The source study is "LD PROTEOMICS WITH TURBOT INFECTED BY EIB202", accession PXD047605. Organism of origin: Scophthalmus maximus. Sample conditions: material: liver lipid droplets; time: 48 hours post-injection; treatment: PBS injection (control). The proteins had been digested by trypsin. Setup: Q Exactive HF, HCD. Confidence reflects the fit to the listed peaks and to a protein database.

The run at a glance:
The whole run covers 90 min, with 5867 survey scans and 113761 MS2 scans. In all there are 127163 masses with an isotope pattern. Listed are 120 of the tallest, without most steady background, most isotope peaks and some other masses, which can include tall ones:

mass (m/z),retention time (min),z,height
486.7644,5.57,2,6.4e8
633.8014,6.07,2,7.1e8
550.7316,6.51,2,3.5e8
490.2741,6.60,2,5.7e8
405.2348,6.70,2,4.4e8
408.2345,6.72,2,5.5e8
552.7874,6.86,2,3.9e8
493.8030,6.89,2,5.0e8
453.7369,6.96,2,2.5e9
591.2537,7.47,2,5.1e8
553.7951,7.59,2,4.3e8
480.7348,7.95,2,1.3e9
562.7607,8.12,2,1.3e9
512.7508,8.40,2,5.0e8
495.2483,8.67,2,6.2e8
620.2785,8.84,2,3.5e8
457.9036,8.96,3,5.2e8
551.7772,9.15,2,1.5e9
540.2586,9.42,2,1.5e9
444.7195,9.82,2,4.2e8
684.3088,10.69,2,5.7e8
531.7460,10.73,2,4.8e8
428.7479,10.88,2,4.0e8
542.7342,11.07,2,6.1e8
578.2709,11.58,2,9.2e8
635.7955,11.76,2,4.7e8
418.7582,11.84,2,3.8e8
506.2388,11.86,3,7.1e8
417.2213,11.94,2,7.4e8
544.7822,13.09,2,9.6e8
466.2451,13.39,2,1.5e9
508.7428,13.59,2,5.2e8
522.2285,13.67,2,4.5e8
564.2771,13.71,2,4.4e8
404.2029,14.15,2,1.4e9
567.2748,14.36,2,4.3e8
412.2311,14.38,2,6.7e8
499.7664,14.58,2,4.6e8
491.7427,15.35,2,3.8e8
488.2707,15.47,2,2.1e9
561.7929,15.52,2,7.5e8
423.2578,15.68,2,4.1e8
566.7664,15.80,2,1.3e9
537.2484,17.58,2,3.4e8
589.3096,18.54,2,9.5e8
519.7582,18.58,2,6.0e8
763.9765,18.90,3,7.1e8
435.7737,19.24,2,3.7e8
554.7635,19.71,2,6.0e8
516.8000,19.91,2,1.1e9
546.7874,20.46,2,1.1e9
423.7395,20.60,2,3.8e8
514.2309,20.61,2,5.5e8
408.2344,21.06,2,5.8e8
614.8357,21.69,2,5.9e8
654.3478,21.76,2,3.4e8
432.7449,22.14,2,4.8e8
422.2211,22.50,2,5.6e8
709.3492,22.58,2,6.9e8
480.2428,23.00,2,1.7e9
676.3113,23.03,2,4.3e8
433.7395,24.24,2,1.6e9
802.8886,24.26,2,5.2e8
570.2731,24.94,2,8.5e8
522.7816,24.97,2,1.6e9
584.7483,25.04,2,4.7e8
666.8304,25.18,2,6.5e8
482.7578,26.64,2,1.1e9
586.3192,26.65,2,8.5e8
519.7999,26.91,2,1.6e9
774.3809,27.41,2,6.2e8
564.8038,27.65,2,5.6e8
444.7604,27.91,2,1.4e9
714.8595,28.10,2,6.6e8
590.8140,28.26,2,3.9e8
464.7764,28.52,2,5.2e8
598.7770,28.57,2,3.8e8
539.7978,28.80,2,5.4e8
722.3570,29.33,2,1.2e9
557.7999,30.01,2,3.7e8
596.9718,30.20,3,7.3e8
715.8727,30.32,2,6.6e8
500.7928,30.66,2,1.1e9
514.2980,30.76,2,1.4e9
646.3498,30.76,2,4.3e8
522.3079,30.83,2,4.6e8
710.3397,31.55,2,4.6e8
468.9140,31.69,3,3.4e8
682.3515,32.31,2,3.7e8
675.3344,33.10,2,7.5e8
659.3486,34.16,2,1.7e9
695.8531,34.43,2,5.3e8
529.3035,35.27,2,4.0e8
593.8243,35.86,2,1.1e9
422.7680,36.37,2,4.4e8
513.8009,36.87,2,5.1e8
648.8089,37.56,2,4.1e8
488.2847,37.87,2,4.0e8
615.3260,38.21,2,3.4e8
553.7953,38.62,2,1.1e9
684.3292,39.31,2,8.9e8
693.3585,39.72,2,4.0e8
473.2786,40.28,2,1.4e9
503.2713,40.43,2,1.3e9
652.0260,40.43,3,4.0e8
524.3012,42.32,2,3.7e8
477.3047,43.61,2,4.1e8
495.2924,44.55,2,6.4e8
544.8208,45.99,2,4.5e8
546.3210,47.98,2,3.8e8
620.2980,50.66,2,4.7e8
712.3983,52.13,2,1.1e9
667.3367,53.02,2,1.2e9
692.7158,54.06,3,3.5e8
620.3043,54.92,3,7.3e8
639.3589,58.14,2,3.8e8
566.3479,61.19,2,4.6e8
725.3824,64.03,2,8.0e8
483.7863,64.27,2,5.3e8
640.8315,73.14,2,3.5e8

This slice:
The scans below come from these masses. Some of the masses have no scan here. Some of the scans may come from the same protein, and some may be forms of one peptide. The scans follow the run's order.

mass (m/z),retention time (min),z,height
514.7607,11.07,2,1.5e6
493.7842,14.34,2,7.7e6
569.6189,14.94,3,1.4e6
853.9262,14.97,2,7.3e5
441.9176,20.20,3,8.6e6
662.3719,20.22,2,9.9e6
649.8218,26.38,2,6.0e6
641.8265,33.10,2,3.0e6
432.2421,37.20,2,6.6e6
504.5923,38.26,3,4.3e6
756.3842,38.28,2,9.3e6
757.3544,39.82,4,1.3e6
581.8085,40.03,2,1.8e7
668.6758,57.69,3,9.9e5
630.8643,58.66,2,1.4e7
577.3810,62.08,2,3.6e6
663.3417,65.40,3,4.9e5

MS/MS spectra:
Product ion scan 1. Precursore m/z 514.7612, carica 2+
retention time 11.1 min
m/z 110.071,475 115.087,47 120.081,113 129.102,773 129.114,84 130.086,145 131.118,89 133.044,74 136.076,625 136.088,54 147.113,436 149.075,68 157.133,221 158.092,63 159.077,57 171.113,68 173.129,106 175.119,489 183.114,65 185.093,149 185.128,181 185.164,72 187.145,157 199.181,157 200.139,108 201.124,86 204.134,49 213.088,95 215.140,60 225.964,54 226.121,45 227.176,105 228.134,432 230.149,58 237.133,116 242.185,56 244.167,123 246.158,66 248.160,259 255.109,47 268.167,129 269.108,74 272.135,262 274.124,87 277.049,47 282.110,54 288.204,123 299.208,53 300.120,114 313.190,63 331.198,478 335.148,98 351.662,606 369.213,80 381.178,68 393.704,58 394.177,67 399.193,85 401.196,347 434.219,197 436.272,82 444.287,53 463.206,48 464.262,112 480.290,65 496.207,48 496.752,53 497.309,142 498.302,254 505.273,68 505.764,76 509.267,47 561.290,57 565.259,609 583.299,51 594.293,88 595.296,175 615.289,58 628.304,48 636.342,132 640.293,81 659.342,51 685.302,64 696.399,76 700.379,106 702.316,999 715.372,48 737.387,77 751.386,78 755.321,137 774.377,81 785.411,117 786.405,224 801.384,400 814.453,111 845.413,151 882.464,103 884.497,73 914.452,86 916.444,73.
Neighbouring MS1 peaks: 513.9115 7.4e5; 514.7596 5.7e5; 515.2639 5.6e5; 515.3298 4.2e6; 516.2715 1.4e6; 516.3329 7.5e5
Leading candidate: GGIVHMVC[+57.0215]R
Assignment confidence: 0.99
Ion assignments:
* 110.071 = H immonium
* 129.114 = R immonium
* 133.044 = C(cam) immonium
* 158.092 = y1-NH3
* 175.119 = y1
* 200.139 = a3
* 228.134 = b3
* 335.148 = y2
* 351.662 = y5++
* 401.196 = y6++
* 434.219 = y3
* 464.262 = b5
* 565.259 = y4
* 595.296 = b6
* 702.316 = y5
* 801.384 = y6

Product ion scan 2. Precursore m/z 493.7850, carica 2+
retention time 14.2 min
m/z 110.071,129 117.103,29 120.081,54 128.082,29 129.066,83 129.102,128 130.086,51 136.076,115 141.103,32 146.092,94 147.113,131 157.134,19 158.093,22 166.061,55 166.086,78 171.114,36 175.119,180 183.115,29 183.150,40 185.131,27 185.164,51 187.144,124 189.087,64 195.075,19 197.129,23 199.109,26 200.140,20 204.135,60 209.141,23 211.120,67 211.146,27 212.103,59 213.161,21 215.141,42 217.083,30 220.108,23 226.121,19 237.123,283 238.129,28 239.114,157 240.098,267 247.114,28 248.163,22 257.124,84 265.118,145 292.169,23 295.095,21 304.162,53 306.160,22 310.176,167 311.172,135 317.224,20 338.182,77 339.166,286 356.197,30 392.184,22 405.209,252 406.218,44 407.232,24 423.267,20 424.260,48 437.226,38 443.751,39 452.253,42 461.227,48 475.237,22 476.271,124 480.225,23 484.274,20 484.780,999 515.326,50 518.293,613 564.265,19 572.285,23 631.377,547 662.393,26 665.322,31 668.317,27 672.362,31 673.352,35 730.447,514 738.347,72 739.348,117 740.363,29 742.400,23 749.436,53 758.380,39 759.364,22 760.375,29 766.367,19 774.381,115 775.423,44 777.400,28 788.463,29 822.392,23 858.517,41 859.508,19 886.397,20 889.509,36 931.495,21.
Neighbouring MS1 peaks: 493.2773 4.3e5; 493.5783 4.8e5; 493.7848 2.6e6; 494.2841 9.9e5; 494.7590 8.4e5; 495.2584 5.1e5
Leading candidate: QQVILTER
Assignment confidence: 0.99
Ion assignments:
* 158.093 = y1-NH3
* 175.119 = y1
* 185.164 = internal VI-CO
* 187.144 = internal LT-CO
* 197.129 = internal LT-H2O
* 213.161 = internal VI
* 215.141 = internal LT
* 239.114 = b2-H2O
* 240.098 = b2-NH3
* 257.124 = b2
* 304.162 = y2
* 338.182 = b3-H2O
* 339.166 = b3-NH3
* 356.197 = b3
* 405.209 = y3
* 452.253 = b4-NH3
* 484.780 = p-H2O++
* 518.293 = y4
* 631.377 = y5
* 730.447 = y6

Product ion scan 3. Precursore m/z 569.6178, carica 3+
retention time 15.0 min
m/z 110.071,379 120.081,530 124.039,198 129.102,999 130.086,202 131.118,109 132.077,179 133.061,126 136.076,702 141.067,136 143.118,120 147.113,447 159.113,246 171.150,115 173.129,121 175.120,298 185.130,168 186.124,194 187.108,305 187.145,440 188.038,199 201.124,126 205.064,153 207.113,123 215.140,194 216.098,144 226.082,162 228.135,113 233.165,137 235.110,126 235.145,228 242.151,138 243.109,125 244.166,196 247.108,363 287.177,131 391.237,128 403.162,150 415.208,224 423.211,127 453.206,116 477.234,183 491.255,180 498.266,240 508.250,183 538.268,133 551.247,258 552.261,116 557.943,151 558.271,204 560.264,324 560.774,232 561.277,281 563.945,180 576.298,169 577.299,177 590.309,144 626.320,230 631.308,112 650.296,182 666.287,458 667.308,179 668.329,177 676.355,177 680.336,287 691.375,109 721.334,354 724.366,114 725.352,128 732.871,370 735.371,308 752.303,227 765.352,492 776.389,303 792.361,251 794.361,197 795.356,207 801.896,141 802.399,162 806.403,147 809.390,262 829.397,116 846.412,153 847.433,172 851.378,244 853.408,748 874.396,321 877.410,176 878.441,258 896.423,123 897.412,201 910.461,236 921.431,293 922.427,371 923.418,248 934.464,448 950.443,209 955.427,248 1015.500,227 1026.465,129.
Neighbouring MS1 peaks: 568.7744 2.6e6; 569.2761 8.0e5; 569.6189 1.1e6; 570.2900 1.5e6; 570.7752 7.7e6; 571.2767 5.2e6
Leading candidate: NQNVHVHIVDMSSAR
Assignment confidence: 0.99
Ion assignments:
* 110.071 = H immonium
* 175.120 = y1
* 226.082 = b2-NH3
* 243.109 = b2
* 415.208 = b7++
* 508.250 = y9++
* 563.945 = p-NH3+++
* 626.320 = y11++
* 666.287 = y6
* 724.366 = y13-NH3++
* 732.871 = y13++
* 765.352 = y7
* 829.397 = b7
* 878.441 = y8
* 1015.500 = y9
Likely co-fragmented peptide: IAYAAVDC[+57.0215]TR, 2+, precursor 570.28. Ions: b2 185.130, y5 650.296, y6 721.334, y7 792.361, y8 955.427, y9 1026.465

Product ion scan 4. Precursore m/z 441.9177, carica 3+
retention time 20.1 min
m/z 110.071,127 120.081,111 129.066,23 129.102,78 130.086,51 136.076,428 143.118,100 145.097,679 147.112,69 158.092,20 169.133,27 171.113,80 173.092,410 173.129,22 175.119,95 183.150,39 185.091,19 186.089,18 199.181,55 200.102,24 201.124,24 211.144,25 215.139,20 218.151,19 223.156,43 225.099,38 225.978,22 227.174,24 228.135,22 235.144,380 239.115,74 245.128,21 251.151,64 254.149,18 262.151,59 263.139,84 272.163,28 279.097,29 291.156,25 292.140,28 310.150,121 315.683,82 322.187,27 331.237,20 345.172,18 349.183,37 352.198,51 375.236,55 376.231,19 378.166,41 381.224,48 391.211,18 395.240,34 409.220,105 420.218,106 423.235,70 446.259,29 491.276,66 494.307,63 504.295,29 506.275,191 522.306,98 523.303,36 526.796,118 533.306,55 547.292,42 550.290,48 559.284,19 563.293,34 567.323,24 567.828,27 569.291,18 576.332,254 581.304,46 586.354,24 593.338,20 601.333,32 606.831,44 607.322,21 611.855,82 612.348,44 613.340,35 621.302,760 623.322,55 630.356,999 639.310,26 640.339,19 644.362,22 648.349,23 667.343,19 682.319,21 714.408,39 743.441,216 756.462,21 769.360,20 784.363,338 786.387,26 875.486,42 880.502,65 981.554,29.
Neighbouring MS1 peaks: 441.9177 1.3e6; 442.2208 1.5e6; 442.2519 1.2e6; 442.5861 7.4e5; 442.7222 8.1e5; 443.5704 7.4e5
Leading candidate: TAVATHLPLASSR
Assignment confidence: 0.99
Ion assignments:
* 110.071 = H immonium
* 143.118 = internal AV-CO
* 145.097 = a2
* 158.092 = y1-NH3
* 171.113 = internal AV
* 173.092 = b2
* 175.119 = y1
* 183.150 = internal LP-CO
* 211.144 = internal LP
* 223.156 = internal HL-CO
* 239.115 = internal TH
* 245.128 = y2-NH3
* 251.151 = internal HL
* 254.149 = b3-H2O
* 262.151 = y2
* 272.163 = b3
* 291.156 = b6++
* 292.140 = internal ATH-H2O
* 310.150 = internal ATH
* 315.683 = y6++
* 349.183 = y3
* 352.198 = internal THL
* 409.220 = internal VATH
* 420.218 = y4
* 423.235 = internal ATHL
* 491.276 = y9++
* 526.796 = y10++
* 533.306 = y5
* 563.293 = b6-H2O
* 567.323 = y11-H2O++
* 567.828 = y11-H2O++ M+1
* 576.332 = y11++
* 581.304 = b6
* 611.855 = y12++
* 612.348 = y6-H2O
* 630.356 = y6
* 743.441 = y7
* 880.502 = y8
* 981.554 = y9
Likely co-fragmented peptide: VYDMLSR, 2+, precursor 442.22. Ions: b2 263.139, y3 375.236, b3 378.166, y4 506.275, y5 621.302, y6 784.363

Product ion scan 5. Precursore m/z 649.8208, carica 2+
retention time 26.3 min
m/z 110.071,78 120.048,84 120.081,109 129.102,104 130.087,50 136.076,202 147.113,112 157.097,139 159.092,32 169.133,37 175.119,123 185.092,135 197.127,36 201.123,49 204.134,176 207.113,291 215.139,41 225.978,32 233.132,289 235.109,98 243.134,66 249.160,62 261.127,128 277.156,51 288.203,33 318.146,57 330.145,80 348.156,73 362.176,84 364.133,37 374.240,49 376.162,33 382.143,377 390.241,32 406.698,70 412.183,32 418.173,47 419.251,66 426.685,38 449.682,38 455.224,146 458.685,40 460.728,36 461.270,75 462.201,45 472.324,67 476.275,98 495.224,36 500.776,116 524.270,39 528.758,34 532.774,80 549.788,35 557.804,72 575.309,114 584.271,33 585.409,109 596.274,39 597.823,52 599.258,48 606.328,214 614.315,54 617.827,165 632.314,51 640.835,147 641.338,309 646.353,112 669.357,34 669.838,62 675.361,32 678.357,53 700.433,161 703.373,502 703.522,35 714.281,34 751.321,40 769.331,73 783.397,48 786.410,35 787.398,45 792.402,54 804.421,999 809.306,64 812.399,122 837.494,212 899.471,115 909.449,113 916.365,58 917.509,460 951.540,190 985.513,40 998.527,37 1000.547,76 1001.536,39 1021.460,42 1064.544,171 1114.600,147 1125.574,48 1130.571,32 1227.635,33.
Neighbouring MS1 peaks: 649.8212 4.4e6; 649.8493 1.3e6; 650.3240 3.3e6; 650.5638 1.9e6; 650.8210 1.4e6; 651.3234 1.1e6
Leading candidate: SFM[+15.9949]ITGANSGIGK
Assignment confidence: 0.90
Ion assignments:
* 120.081 = F immonium
* 129.102 = y1-H2O
* 130.087 = y1-NH3
* 147.113 = y1
* 204.134 = y2
* 207.113 = a2
* 235.109 = b2
* 318.146 = b3-CH4SO
* 362.176 = internal M[+15.9949]IT
* 364.133 = b3-H2O
* 374.240 = y4
* 382.143 = b3
* 461.270 = y5
* 495.224 = b4
* 500.776 = y11-CH4SO++
* 532.774 = y11++
* 596.274 = b5
* 617.827 = p-CH4SO++
* 646.353 = y7
* 703.373 = y8
* 786.410 = y9-H2O
* 787.398 = y9-NH3
* 804.421 = y9
* 917.509 = y10
* 1000.547 = y11-CH4SO
* 1064.544 = y11
Likely co-fragmented peptide: TWHESQM[+15.9949]VEVQTQVSHNTEALK, 4+, precursor 650.31. Ions: b6 769.331, b7 916.365, y9 998.527, y11 1227.635

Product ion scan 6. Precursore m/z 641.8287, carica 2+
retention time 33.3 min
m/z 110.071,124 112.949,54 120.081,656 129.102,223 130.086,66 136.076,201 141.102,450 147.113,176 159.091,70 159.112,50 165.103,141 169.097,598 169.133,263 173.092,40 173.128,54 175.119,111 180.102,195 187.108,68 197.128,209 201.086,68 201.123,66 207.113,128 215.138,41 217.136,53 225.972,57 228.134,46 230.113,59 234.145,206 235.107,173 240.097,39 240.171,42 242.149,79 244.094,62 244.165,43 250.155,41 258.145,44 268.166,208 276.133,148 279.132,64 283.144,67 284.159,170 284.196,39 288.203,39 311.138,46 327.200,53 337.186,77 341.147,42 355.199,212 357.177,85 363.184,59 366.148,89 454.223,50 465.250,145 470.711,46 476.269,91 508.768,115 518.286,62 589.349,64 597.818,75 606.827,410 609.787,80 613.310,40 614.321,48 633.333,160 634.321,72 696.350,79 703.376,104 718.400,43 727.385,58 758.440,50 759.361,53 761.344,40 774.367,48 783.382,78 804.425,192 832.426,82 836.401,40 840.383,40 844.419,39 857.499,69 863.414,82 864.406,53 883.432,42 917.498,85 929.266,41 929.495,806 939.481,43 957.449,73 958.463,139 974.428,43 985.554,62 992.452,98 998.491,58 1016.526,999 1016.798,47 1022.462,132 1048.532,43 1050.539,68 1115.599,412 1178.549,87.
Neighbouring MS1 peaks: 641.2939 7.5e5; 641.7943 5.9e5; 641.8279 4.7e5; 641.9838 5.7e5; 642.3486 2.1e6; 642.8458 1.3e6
Relative to scan 5, this peptide measures about 15.98 Da lighter. The peaks in common include that scan's b2, y1, y8, y9 and y10.
Leading candidate: SFMITGANSGIGK
Assignment confidence: 0.90
Ion assignments:
* 120.081 = F immonium
* 129.102 = y1-H2O
* 130.086 = y1-NH3
* 147.113 = y1
* 187.108 = y2-NH3
* 207.113 = a2
* 235.107 = b2
* 366.148 = b3
* 703.376 = y8
* 804.425 = y9
* 917.498 = y10
* 1048.532 = y11

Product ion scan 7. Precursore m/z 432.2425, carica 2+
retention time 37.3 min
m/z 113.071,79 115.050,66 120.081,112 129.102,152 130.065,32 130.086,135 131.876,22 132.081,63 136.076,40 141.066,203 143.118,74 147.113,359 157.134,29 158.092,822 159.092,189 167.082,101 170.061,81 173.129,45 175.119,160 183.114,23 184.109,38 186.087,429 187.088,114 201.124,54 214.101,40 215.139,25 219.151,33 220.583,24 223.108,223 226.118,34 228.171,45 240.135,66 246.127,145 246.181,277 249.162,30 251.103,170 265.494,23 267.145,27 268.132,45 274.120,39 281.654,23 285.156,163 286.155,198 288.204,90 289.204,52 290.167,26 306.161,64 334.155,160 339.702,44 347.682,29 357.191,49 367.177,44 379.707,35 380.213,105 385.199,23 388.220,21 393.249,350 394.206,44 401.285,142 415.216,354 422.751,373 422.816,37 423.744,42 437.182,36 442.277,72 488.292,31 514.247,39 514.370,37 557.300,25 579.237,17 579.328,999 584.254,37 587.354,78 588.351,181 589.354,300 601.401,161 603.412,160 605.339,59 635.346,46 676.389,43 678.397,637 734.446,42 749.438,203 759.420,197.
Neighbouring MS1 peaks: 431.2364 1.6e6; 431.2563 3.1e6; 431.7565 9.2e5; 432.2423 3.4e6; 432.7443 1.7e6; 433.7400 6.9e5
Leading candidate: NAVWFVK
Assignment confidence: 0.99
Ion assignments:
* 120.081 = F immonium
* 129.102 = y1-H2O
* 130.086 = y1-NH3
* 147.113 = y1
* 158.092 = a2
* 159.092 = W immonium
* 186.087 = b2
* 228.171 = y2-H2O
* 246.181 = y2
* 267.145 = b3-H2O
* 268.132 = b3-NH3
* 281.654 = y4-NH3++
* 285.156 = b3
* 286.155 = internal VW
* 290.167 = y4++
* 306.161 = internal WF-CO
* 334.155 = internal WF
* 339.702 = y5++
* 357.191 = internal AVW
* 393.249 = y3
* 579.328 = y4
* 678.397 = y5
* 749.438 = y6

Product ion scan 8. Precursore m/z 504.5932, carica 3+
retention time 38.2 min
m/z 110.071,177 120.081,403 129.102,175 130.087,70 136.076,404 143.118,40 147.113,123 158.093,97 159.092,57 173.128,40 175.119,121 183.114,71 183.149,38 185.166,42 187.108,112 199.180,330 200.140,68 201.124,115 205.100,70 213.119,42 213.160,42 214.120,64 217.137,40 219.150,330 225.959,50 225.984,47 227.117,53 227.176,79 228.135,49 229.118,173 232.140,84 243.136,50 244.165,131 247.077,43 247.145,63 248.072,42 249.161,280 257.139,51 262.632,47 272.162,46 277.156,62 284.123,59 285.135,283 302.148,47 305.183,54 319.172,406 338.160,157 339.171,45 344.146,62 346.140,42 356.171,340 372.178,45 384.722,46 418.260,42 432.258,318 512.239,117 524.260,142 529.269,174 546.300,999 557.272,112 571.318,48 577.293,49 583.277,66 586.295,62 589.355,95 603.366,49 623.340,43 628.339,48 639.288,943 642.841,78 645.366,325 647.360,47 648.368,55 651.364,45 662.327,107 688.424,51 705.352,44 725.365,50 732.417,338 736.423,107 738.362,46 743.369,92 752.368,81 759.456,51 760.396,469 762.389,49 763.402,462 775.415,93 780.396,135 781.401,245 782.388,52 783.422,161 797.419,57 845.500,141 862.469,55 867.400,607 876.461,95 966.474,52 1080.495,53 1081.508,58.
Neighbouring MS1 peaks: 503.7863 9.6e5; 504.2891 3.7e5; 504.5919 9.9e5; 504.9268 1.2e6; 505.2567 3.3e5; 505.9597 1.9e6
Leading candidate: HFAPADLDVNLSGR
Assignment confidence: 0.99
Ion assignments:
* 110.071 = H immonium
* 120.081 = F immonium
* 158.093 = y1-NH3
* 173.128 = internal LS-CO
* 175.119 = y1
* 183.114 = internal LS-H2O
* 200.140 = internal NL-CO
* 201.124 = internal LS
* 214.120 = internal VN
* 227.117 = b4++
* 228.135 = internal NL
* 229.118 = internal DL
* 232.140 = y2
* 257.139 = a2
* 262.632 = b5++
* 284.123 = internal PAD
* 285.135 = b2
* 302.148 = y3-NH3
* 319.172 = y3
* 338.160 = b3-H2O
* 344.146 = internal DLD
* 356.171 = b3
* 432.258 = y4
* 512.239 = internal PADLD
* 524.260 = b5
* 529.269 = y5-NH3
* 546.300 = y5
* 628.339 = y6-NH3
* 639.288 = b6
* 645.366 = y6
* 743.369 = y7-NH3
* 752.368 = b7
* 760.396 = y7
* 867.400 = b8
* 966.474 = b9
* 1080.495 = b10
* 1081.508 = b10 M+1

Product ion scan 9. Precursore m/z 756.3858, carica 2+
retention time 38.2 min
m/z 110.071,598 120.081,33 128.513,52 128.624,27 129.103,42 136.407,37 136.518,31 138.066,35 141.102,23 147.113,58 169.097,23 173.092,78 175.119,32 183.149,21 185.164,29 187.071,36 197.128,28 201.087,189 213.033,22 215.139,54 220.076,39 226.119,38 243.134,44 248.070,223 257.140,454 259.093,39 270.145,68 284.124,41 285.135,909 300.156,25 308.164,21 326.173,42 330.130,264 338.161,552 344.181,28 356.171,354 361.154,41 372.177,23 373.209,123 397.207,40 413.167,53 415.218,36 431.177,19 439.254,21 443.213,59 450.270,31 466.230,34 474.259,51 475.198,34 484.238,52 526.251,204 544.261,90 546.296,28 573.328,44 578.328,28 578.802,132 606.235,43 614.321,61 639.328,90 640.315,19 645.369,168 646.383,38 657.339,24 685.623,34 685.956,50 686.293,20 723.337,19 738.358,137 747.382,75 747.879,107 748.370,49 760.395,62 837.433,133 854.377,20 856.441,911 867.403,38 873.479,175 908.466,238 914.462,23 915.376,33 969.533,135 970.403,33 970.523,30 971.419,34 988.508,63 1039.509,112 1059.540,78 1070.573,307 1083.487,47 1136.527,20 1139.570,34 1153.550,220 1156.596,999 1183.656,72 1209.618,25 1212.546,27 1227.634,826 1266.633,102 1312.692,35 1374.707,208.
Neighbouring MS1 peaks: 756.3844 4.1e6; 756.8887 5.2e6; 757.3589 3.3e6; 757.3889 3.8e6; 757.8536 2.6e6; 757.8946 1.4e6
Same neutral mass as scan 8, at another charge and at about the same time. The peaks in common include scan 8's b2, b3, b8, y1, y5, y6 and y7.
Leading candidate: HFAPADLDVNLSGR
Assignment confidence: 0.99
Ion assignments:
* 110.071 = H immonium
* 120.081 = F immonium
* 141.102 = internal AP-CO
* 169.097 = internal AP
* 175.119 = y1
* 187.071 = internal AD
* 257.140 = a2
* 284.124 = internal PAD
* 285.135 = b2
* 300.156 = internal ADL
* 338.161 = b3-H2O
* 356.171 = b3
* 397.207 = internal PADL
* 443.213 = internal DLDV
* 546.296 = y5
* 578.802 = y11++
* 614.321 = y12++
* 645.369 = y6
* 747.382 = p-H2O++
* 747.879 = p-H2O++ M+1
* 760.395 = y7
* 867.403 = b8
* 873.479 = y8
* 988.508 = y9
* 1059.540 = y10
* 1139.570 = y11-NH3
* 1156.596 = y11
* 1209.618 = y12-H2O
* 1227.634 = y12
* 1374.707 = y13
Likely co-fragmented peptide: SC[+57.0215]INMAVC[+57.0215]QGFVK, 2+, precursor 757.35. Ions: y1 147.113, b2 248.070, b3 361.154, y4 450.270, b4 475.198, y5 578.328, b5 606.235, y6 738.358, y7 837.433, y8 908.466, y9 1039.509, y10 1153.550, y11 1266.633

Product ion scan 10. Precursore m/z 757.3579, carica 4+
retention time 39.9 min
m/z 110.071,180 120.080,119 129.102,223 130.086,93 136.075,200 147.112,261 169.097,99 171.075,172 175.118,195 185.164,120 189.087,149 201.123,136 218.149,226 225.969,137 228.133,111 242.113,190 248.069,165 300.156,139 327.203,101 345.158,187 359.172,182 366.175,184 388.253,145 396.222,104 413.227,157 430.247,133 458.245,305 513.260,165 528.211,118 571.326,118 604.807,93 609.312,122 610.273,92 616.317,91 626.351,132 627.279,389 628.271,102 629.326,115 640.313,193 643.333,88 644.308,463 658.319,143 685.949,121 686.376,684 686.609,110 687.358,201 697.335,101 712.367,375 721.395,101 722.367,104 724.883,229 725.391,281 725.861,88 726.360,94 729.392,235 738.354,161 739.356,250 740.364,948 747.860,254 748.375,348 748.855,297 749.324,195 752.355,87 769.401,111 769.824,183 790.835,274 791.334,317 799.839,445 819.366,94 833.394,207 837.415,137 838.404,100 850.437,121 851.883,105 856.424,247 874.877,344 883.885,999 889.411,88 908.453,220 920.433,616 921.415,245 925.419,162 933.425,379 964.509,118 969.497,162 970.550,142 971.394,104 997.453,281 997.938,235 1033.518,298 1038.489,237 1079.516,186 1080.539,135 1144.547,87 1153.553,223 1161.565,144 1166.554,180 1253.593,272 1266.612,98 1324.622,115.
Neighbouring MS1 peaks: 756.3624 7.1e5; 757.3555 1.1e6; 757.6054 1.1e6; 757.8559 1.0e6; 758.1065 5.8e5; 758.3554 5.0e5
Leading candidate: EVHFSSM[+15.9949]HPGWADTPAVQLSM[+15.9949]PSFHAK
Assignment confidence: 0.90
Ion assignments:
* 110.071 = H immonium
* 120.080 = F immonium
* 129.102 = y1-H2O
* 130.086 = y1-NH3
* 147.112 = y1
* 201.123 = a2
* 218.149 = y2
* 366.175 = b3
* 396.222 = internal PAVQ
* 628.271 = internal PGWADT
* 686.376 = y6
* 749.324 = b13++
* 769.401 = y7-CH4SO
* 790.835 = b14-H2O++
* 791.334 = b14-H2O++ M+1
* 799.839 = b14++
* 833.394 = y7
* 874.877 = b16-H2O++
* 883.885 = b16++
* 920.433 = y8
* 933.425 = b17++
* 971.394 = b8
* 997.453 = b18++
* 1033.518 = y9
* 1144.547 = y10-NH3
* 1161.565 = y10

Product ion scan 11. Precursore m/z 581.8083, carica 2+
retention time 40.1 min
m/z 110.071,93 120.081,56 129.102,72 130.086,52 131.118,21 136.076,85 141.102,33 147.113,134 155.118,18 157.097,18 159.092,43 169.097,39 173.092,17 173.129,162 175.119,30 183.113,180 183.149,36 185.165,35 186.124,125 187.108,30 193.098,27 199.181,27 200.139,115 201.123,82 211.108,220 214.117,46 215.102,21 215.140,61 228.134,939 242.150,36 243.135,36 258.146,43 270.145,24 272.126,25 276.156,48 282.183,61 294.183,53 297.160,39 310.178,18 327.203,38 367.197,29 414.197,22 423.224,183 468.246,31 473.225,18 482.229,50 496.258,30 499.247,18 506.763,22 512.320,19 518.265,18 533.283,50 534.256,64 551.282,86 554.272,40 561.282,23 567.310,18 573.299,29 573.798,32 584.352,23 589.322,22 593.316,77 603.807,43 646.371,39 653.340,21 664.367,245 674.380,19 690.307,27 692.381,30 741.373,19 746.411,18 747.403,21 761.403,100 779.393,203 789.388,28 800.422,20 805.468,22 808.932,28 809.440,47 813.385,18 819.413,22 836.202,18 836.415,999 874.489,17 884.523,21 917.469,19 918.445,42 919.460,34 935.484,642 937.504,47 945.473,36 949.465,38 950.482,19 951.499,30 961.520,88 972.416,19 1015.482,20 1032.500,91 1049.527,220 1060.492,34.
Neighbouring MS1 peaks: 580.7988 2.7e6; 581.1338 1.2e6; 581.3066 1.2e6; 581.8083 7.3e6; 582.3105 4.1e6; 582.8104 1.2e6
Leading candidate: LNVGDLQFEK
Assignment confidence: 0.99
Ion assignments:
* 120.081 = F immonium
* 129.102 = y1-H2O
* 130.086 = y1-NH3
* 147.113 = y1
* 157.097 = internal VG
* 186.124 = internal NV-CO
* 200.139 = a2
* 211.108 = b2-NH3
* 214.117 = internal NV
* 228.134 = b2
* 242.150 = internal LQ
* 258.146 = y2-H2O
* 276.156 = y2
* 310.178 = b3-NH3
* 327.203 = b3
* 367.197 = b4-NH3
* 414.197 = internal GDLQ
* 423.224 = y3
* 468.246 = y8++
* 482.229 = b5-NH3
* 499.247 = b5
* 518.265 = internal LQFE
* 534.256 = y4-NH3
* 551.282 = y4
* 573.299 = p-NH3++
* 573.798 = p-NH3++ M+1
* 664.367 = y5
* 779.393 = y6
* 836.415 = y7
* 917.469 = y8-H2O
* 935.484 = y8
* 1032.500 = y9-NH3
* 1049.527 = y9
Likely co-fragmented peptide: VDGMDVLC[+57.0215]VR, 2+, precursor 582.28. Ions: y1 175.119, b2 215.102, b3 272.126, y5 646.371, y6 761.403, y8 949.465

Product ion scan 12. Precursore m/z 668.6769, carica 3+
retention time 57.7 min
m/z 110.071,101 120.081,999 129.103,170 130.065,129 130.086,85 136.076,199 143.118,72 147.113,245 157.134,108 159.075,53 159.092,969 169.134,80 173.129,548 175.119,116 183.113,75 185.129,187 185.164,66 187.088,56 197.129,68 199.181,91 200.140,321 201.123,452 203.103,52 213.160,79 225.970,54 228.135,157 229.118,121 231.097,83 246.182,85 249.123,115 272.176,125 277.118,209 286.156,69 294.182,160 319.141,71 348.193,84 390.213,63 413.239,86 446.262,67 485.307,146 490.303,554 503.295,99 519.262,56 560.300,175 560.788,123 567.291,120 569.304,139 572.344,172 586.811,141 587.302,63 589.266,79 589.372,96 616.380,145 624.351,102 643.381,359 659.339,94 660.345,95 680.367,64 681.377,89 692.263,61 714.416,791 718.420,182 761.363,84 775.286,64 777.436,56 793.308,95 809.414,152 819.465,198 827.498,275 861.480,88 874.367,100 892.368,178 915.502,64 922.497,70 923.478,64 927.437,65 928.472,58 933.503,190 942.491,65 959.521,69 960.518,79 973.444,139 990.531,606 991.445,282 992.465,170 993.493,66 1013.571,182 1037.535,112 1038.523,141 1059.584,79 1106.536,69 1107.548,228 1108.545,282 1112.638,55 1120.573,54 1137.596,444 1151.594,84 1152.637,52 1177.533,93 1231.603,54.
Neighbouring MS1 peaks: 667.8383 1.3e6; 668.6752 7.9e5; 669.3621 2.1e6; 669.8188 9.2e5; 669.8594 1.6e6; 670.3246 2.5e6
Leading candidate: TEAM[+15.9949]GADTVVWLAASPAAVK
Assignment confidence: 0.99
Ion assignments:
* 129.103 = y1-H2O
* 130.086 = y1-NH3
* 147.113 = y1
* 159.092 = W immonium
* 203.103 = a2
* 231.097 = b2
* 246.182 = y2
* 485.307 = y5
* 572.344 = y6
* 643.381 = y7
* 692.263 = b7
* 714.416 = y8
* 775.286 = b8-H2O
* 793.308 = b8
* 827.498 = y9
* 874.367 = b9-H2O
* 892.368 = b9
* 973.444 = b10-H2O
* 991.445 = b10
* 1013.571 = y10
* 1112.638 = y11
* 1177.533 = b11
Likely co-fragmented peptide: SLFGNTEVPVFK, 2+, precursor 669.36. Ions: b2 201.123, y2 294.182, b3 348.193, y4 490.303, y5 589.372, y6 718.420, y7 819.465, y8 933.503, y9 990.531, y10 1137.596

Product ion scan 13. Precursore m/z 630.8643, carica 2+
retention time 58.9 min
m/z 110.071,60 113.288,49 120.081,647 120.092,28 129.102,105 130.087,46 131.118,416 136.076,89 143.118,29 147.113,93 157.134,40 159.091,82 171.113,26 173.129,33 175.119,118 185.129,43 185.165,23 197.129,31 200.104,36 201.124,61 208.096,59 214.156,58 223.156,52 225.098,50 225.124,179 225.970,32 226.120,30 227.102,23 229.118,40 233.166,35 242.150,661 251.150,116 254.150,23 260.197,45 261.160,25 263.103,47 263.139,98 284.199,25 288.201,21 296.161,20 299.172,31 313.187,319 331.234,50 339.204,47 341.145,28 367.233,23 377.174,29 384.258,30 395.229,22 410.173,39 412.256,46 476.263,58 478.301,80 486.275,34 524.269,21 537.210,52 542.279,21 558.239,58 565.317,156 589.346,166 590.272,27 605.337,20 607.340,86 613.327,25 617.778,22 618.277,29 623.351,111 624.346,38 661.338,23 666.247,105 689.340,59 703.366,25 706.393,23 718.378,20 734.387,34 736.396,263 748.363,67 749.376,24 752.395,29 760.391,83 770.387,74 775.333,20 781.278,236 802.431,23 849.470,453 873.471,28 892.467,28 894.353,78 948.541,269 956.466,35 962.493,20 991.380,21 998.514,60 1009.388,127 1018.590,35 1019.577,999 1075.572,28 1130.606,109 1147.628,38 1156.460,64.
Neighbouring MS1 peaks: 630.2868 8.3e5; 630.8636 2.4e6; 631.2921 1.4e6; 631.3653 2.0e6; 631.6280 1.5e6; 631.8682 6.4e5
Leading candidate: LQAVLEEFALK
Assignment confidence: 0.99
Ion assignments:
* 120.081 = F immonium
* 129.102 = y1-H2O
* 130.087 = y1-NH3
* 143.118 = internal AV-CO
* 147.113 = y1
* 157.134 = internal AL-CO
* 171.113 = internal AV
* 185.129 = internal AL
* 200.104 = internal QA
* 214.156 = a2
* 225.124 = b2-NH3
* 242.150 = b2
* 260.197 = y2
* 284.199 = internal AVL
* 296.161 = b3-NH3
* 299.172 = internal QAV
* 313.187 = b3
* 331.234 = y3
* 384.258 = a4
* 395.229 = b4-NH3
* 412.256 = b4
* 478.301 = y4
* 565.317 = y10-H2O++
* 607.340 = y5
* 718.378 = y6-H2O
* 849.470 = y7
* 948.541 = y8
* 1019.577 = y9
* 1130.606 = y10-NH3
* 1147.628 = y10
Likely co-fragmented peptide: HIPGALFFDIDEC[+57.0215]SDR, 3+, precursor 631.29. Ions: y1 175.119, b2 251.150, y3 377.174, b5 476.263, y4 537.210, b6 589.346, y5 666.247, y6 781.278, b9 998.514, y8 1009.388, y9 1156.460

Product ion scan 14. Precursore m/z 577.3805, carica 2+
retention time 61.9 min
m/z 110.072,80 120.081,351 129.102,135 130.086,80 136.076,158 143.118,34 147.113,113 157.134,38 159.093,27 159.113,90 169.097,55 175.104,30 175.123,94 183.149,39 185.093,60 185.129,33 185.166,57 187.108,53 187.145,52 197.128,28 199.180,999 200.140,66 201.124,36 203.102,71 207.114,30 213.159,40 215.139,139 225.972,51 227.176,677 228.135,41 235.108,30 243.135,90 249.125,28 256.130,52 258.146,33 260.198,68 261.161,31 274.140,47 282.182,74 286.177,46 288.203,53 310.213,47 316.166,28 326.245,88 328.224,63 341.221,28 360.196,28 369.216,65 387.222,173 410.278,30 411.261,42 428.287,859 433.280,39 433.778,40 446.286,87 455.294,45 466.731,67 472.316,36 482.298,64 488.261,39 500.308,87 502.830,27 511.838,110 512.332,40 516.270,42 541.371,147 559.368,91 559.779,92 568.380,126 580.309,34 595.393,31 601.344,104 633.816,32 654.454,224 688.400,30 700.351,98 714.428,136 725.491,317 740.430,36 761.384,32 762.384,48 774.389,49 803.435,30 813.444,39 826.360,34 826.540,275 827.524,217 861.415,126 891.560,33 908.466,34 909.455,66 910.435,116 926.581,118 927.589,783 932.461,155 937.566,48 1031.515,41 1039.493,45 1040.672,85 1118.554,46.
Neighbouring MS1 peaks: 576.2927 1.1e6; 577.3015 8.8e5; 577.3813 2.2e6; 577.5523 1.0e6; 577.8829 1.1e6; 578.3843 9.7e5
Leading candidate: ILTTALIPALK
Assignment confidence: 0.99
Ion assignments:
* 129.102 = y1-H2O
* 130.086 = y1-NH3
* 147.113 = y1
* 157.134 = internal AL-CO
* 169.097 = internal PA
* 185.093 = internal TT-H2O
* 185.129 = internal AL
* 187.145 = internal LT-CO
* 197.128 = internal LT-H2O
* 199.180 = a2
* 203.102 = internal TT
* 215.139 = internal LT
* 227.176 = b2
* 256.130 = internal TTA-H2O
* 260.198 = y2
* 274.140 = internal TTA
* 282.182 = internal IPA
* 286.177 = internal TAL
* 310.213 = b3-H2O
* 328.224 = b3
* 387.222 = internal LTTA
* 410.278 = y4-H2O
* 411.261 = b4-H2O
* 428.287 = y4
* 455.294 = y9-H2O++
* 472.316 = a5
* 482.298 = b5-H2O
* 500.308 = b5
* 511.838 = y10-H2O++
* 512.332 = y10-NH3++
* 541.371 = y5
* 568.380 = p-H2O++
* 654.454 = y6
* 725.491 = y7
* 826.540 = y8
* 927.589 = y9
* 1040.672 = y10

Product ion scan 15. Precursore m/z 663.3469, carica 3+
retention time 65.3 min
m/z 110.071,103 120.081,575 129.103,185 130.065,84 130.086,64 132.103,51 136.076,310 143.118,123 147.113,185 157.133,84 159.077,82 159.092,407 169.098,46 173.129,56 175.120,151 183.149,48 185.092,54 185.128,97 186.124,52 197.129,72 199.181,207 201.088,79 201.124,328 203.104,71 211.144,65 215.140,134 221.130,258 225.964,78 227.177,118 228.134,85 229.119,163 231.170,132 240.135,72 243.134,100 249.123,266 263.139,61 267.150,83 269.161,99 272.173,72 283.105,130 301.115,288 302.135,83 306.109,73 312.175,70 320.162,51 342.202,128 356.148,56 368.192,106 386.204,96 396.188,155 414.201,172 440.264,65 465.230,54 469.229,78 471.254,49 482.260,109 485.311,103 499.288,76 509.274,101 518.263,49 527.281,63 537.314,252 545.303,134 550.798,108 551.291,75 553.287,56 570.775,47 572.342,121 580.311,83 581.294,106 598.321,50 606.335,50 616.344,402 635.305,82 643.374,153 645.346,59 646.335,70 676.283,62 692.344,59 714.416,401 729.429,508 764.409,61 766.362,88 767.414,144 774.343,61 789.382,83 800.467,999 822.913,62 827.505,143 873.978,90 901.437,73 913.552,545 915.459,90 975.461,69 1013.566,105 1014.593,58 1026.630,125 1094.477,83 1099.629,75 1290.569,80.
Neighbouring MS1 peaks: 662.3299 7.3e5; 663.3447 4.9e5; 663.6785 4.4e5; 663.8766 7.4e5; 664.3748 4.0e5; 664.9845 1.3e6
Against scan 12, the neutral mass is about 15.99 Da lighter. The peaks in common include that scan's y1, y5, y6, y7, y8, y9 and y10. Moved by the same mass: that scan's b10 to 975.461.
Leading candidate: TEAMGADTVVWLAASPAAVK
Assignment confidence: 0.90
Ion assignments:
* 129.103 = y1-H2O
* 130.086 = y1-NH3
* 147.113 = y1
* 159.092 = W immonium
* 203.104 = a2
* 302.135 = b3
* 485.311 = y5
* 572.342 = y6
* 643.374 = y7
* 714.416 = y8
* 827.505 = y9
* 975.461 = b10
* 1013.566 = y10

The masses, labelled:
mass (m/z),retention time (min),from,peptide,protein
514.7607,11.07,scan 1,GGIVHMVC[+57.0215]R,dhrs12
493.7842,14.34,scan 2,QQVILTER,dhrs12
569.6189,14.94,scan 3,NQNVHVHIVDMSSAR,dhrs12
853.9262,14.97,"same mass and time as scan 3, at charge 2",NQNVHVHIVDMSSAR,dhrs12
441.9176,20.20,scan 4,TAVATHLPLASSR,dhrs12
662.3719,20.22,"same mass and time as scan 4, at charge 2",TAVATHLPLASSR,dhrs12
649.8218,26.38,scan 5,SFM[+15.9949]ITGANSGIGK,dhrs12
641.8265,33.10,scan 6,SFMITGANSGIGK,dhrs12
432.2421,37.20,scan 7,NAVWFVK,dhrs12
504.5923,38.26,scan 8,HFAPADLDVNLSGR,dhrs12
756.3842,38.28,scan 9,HFAPADLDVNLSGR,dhrs12
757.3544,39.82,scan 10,EVHFSSM[+15.9949]HPGWADTPAVQLSM[+15.9949]PSFHAK,dhrs12
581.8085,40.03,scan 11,LNVGDLQFEK,dhrs12
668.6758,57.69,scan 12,TEAM[+15.9949]GADTVVWLAASPAAVK,dhrs12
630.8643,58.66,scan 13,LQAVLEEFALK,dhrs12
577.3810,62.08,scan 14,ILTTALIPALK,dhrs12
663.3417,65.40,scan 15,TEAMGADTVVWLAASPAAVK,dhrs12

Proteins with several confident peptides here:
- Scans 1, 2, 3, 4, 5, 6, 7, 8, 9, 10, 11, 12, 13, 14 and 15: 12 peptides of Dehydrogenase/reductase (SDR family) member 12 (dhrs12, A0A2U9CAH9). These scans cover residues 6-12, 28-54, 64-72, 90-104, 153-163, 183-192, 207-214, 221-247, 254-273, 284-296 and 305-315 of its 318 residues.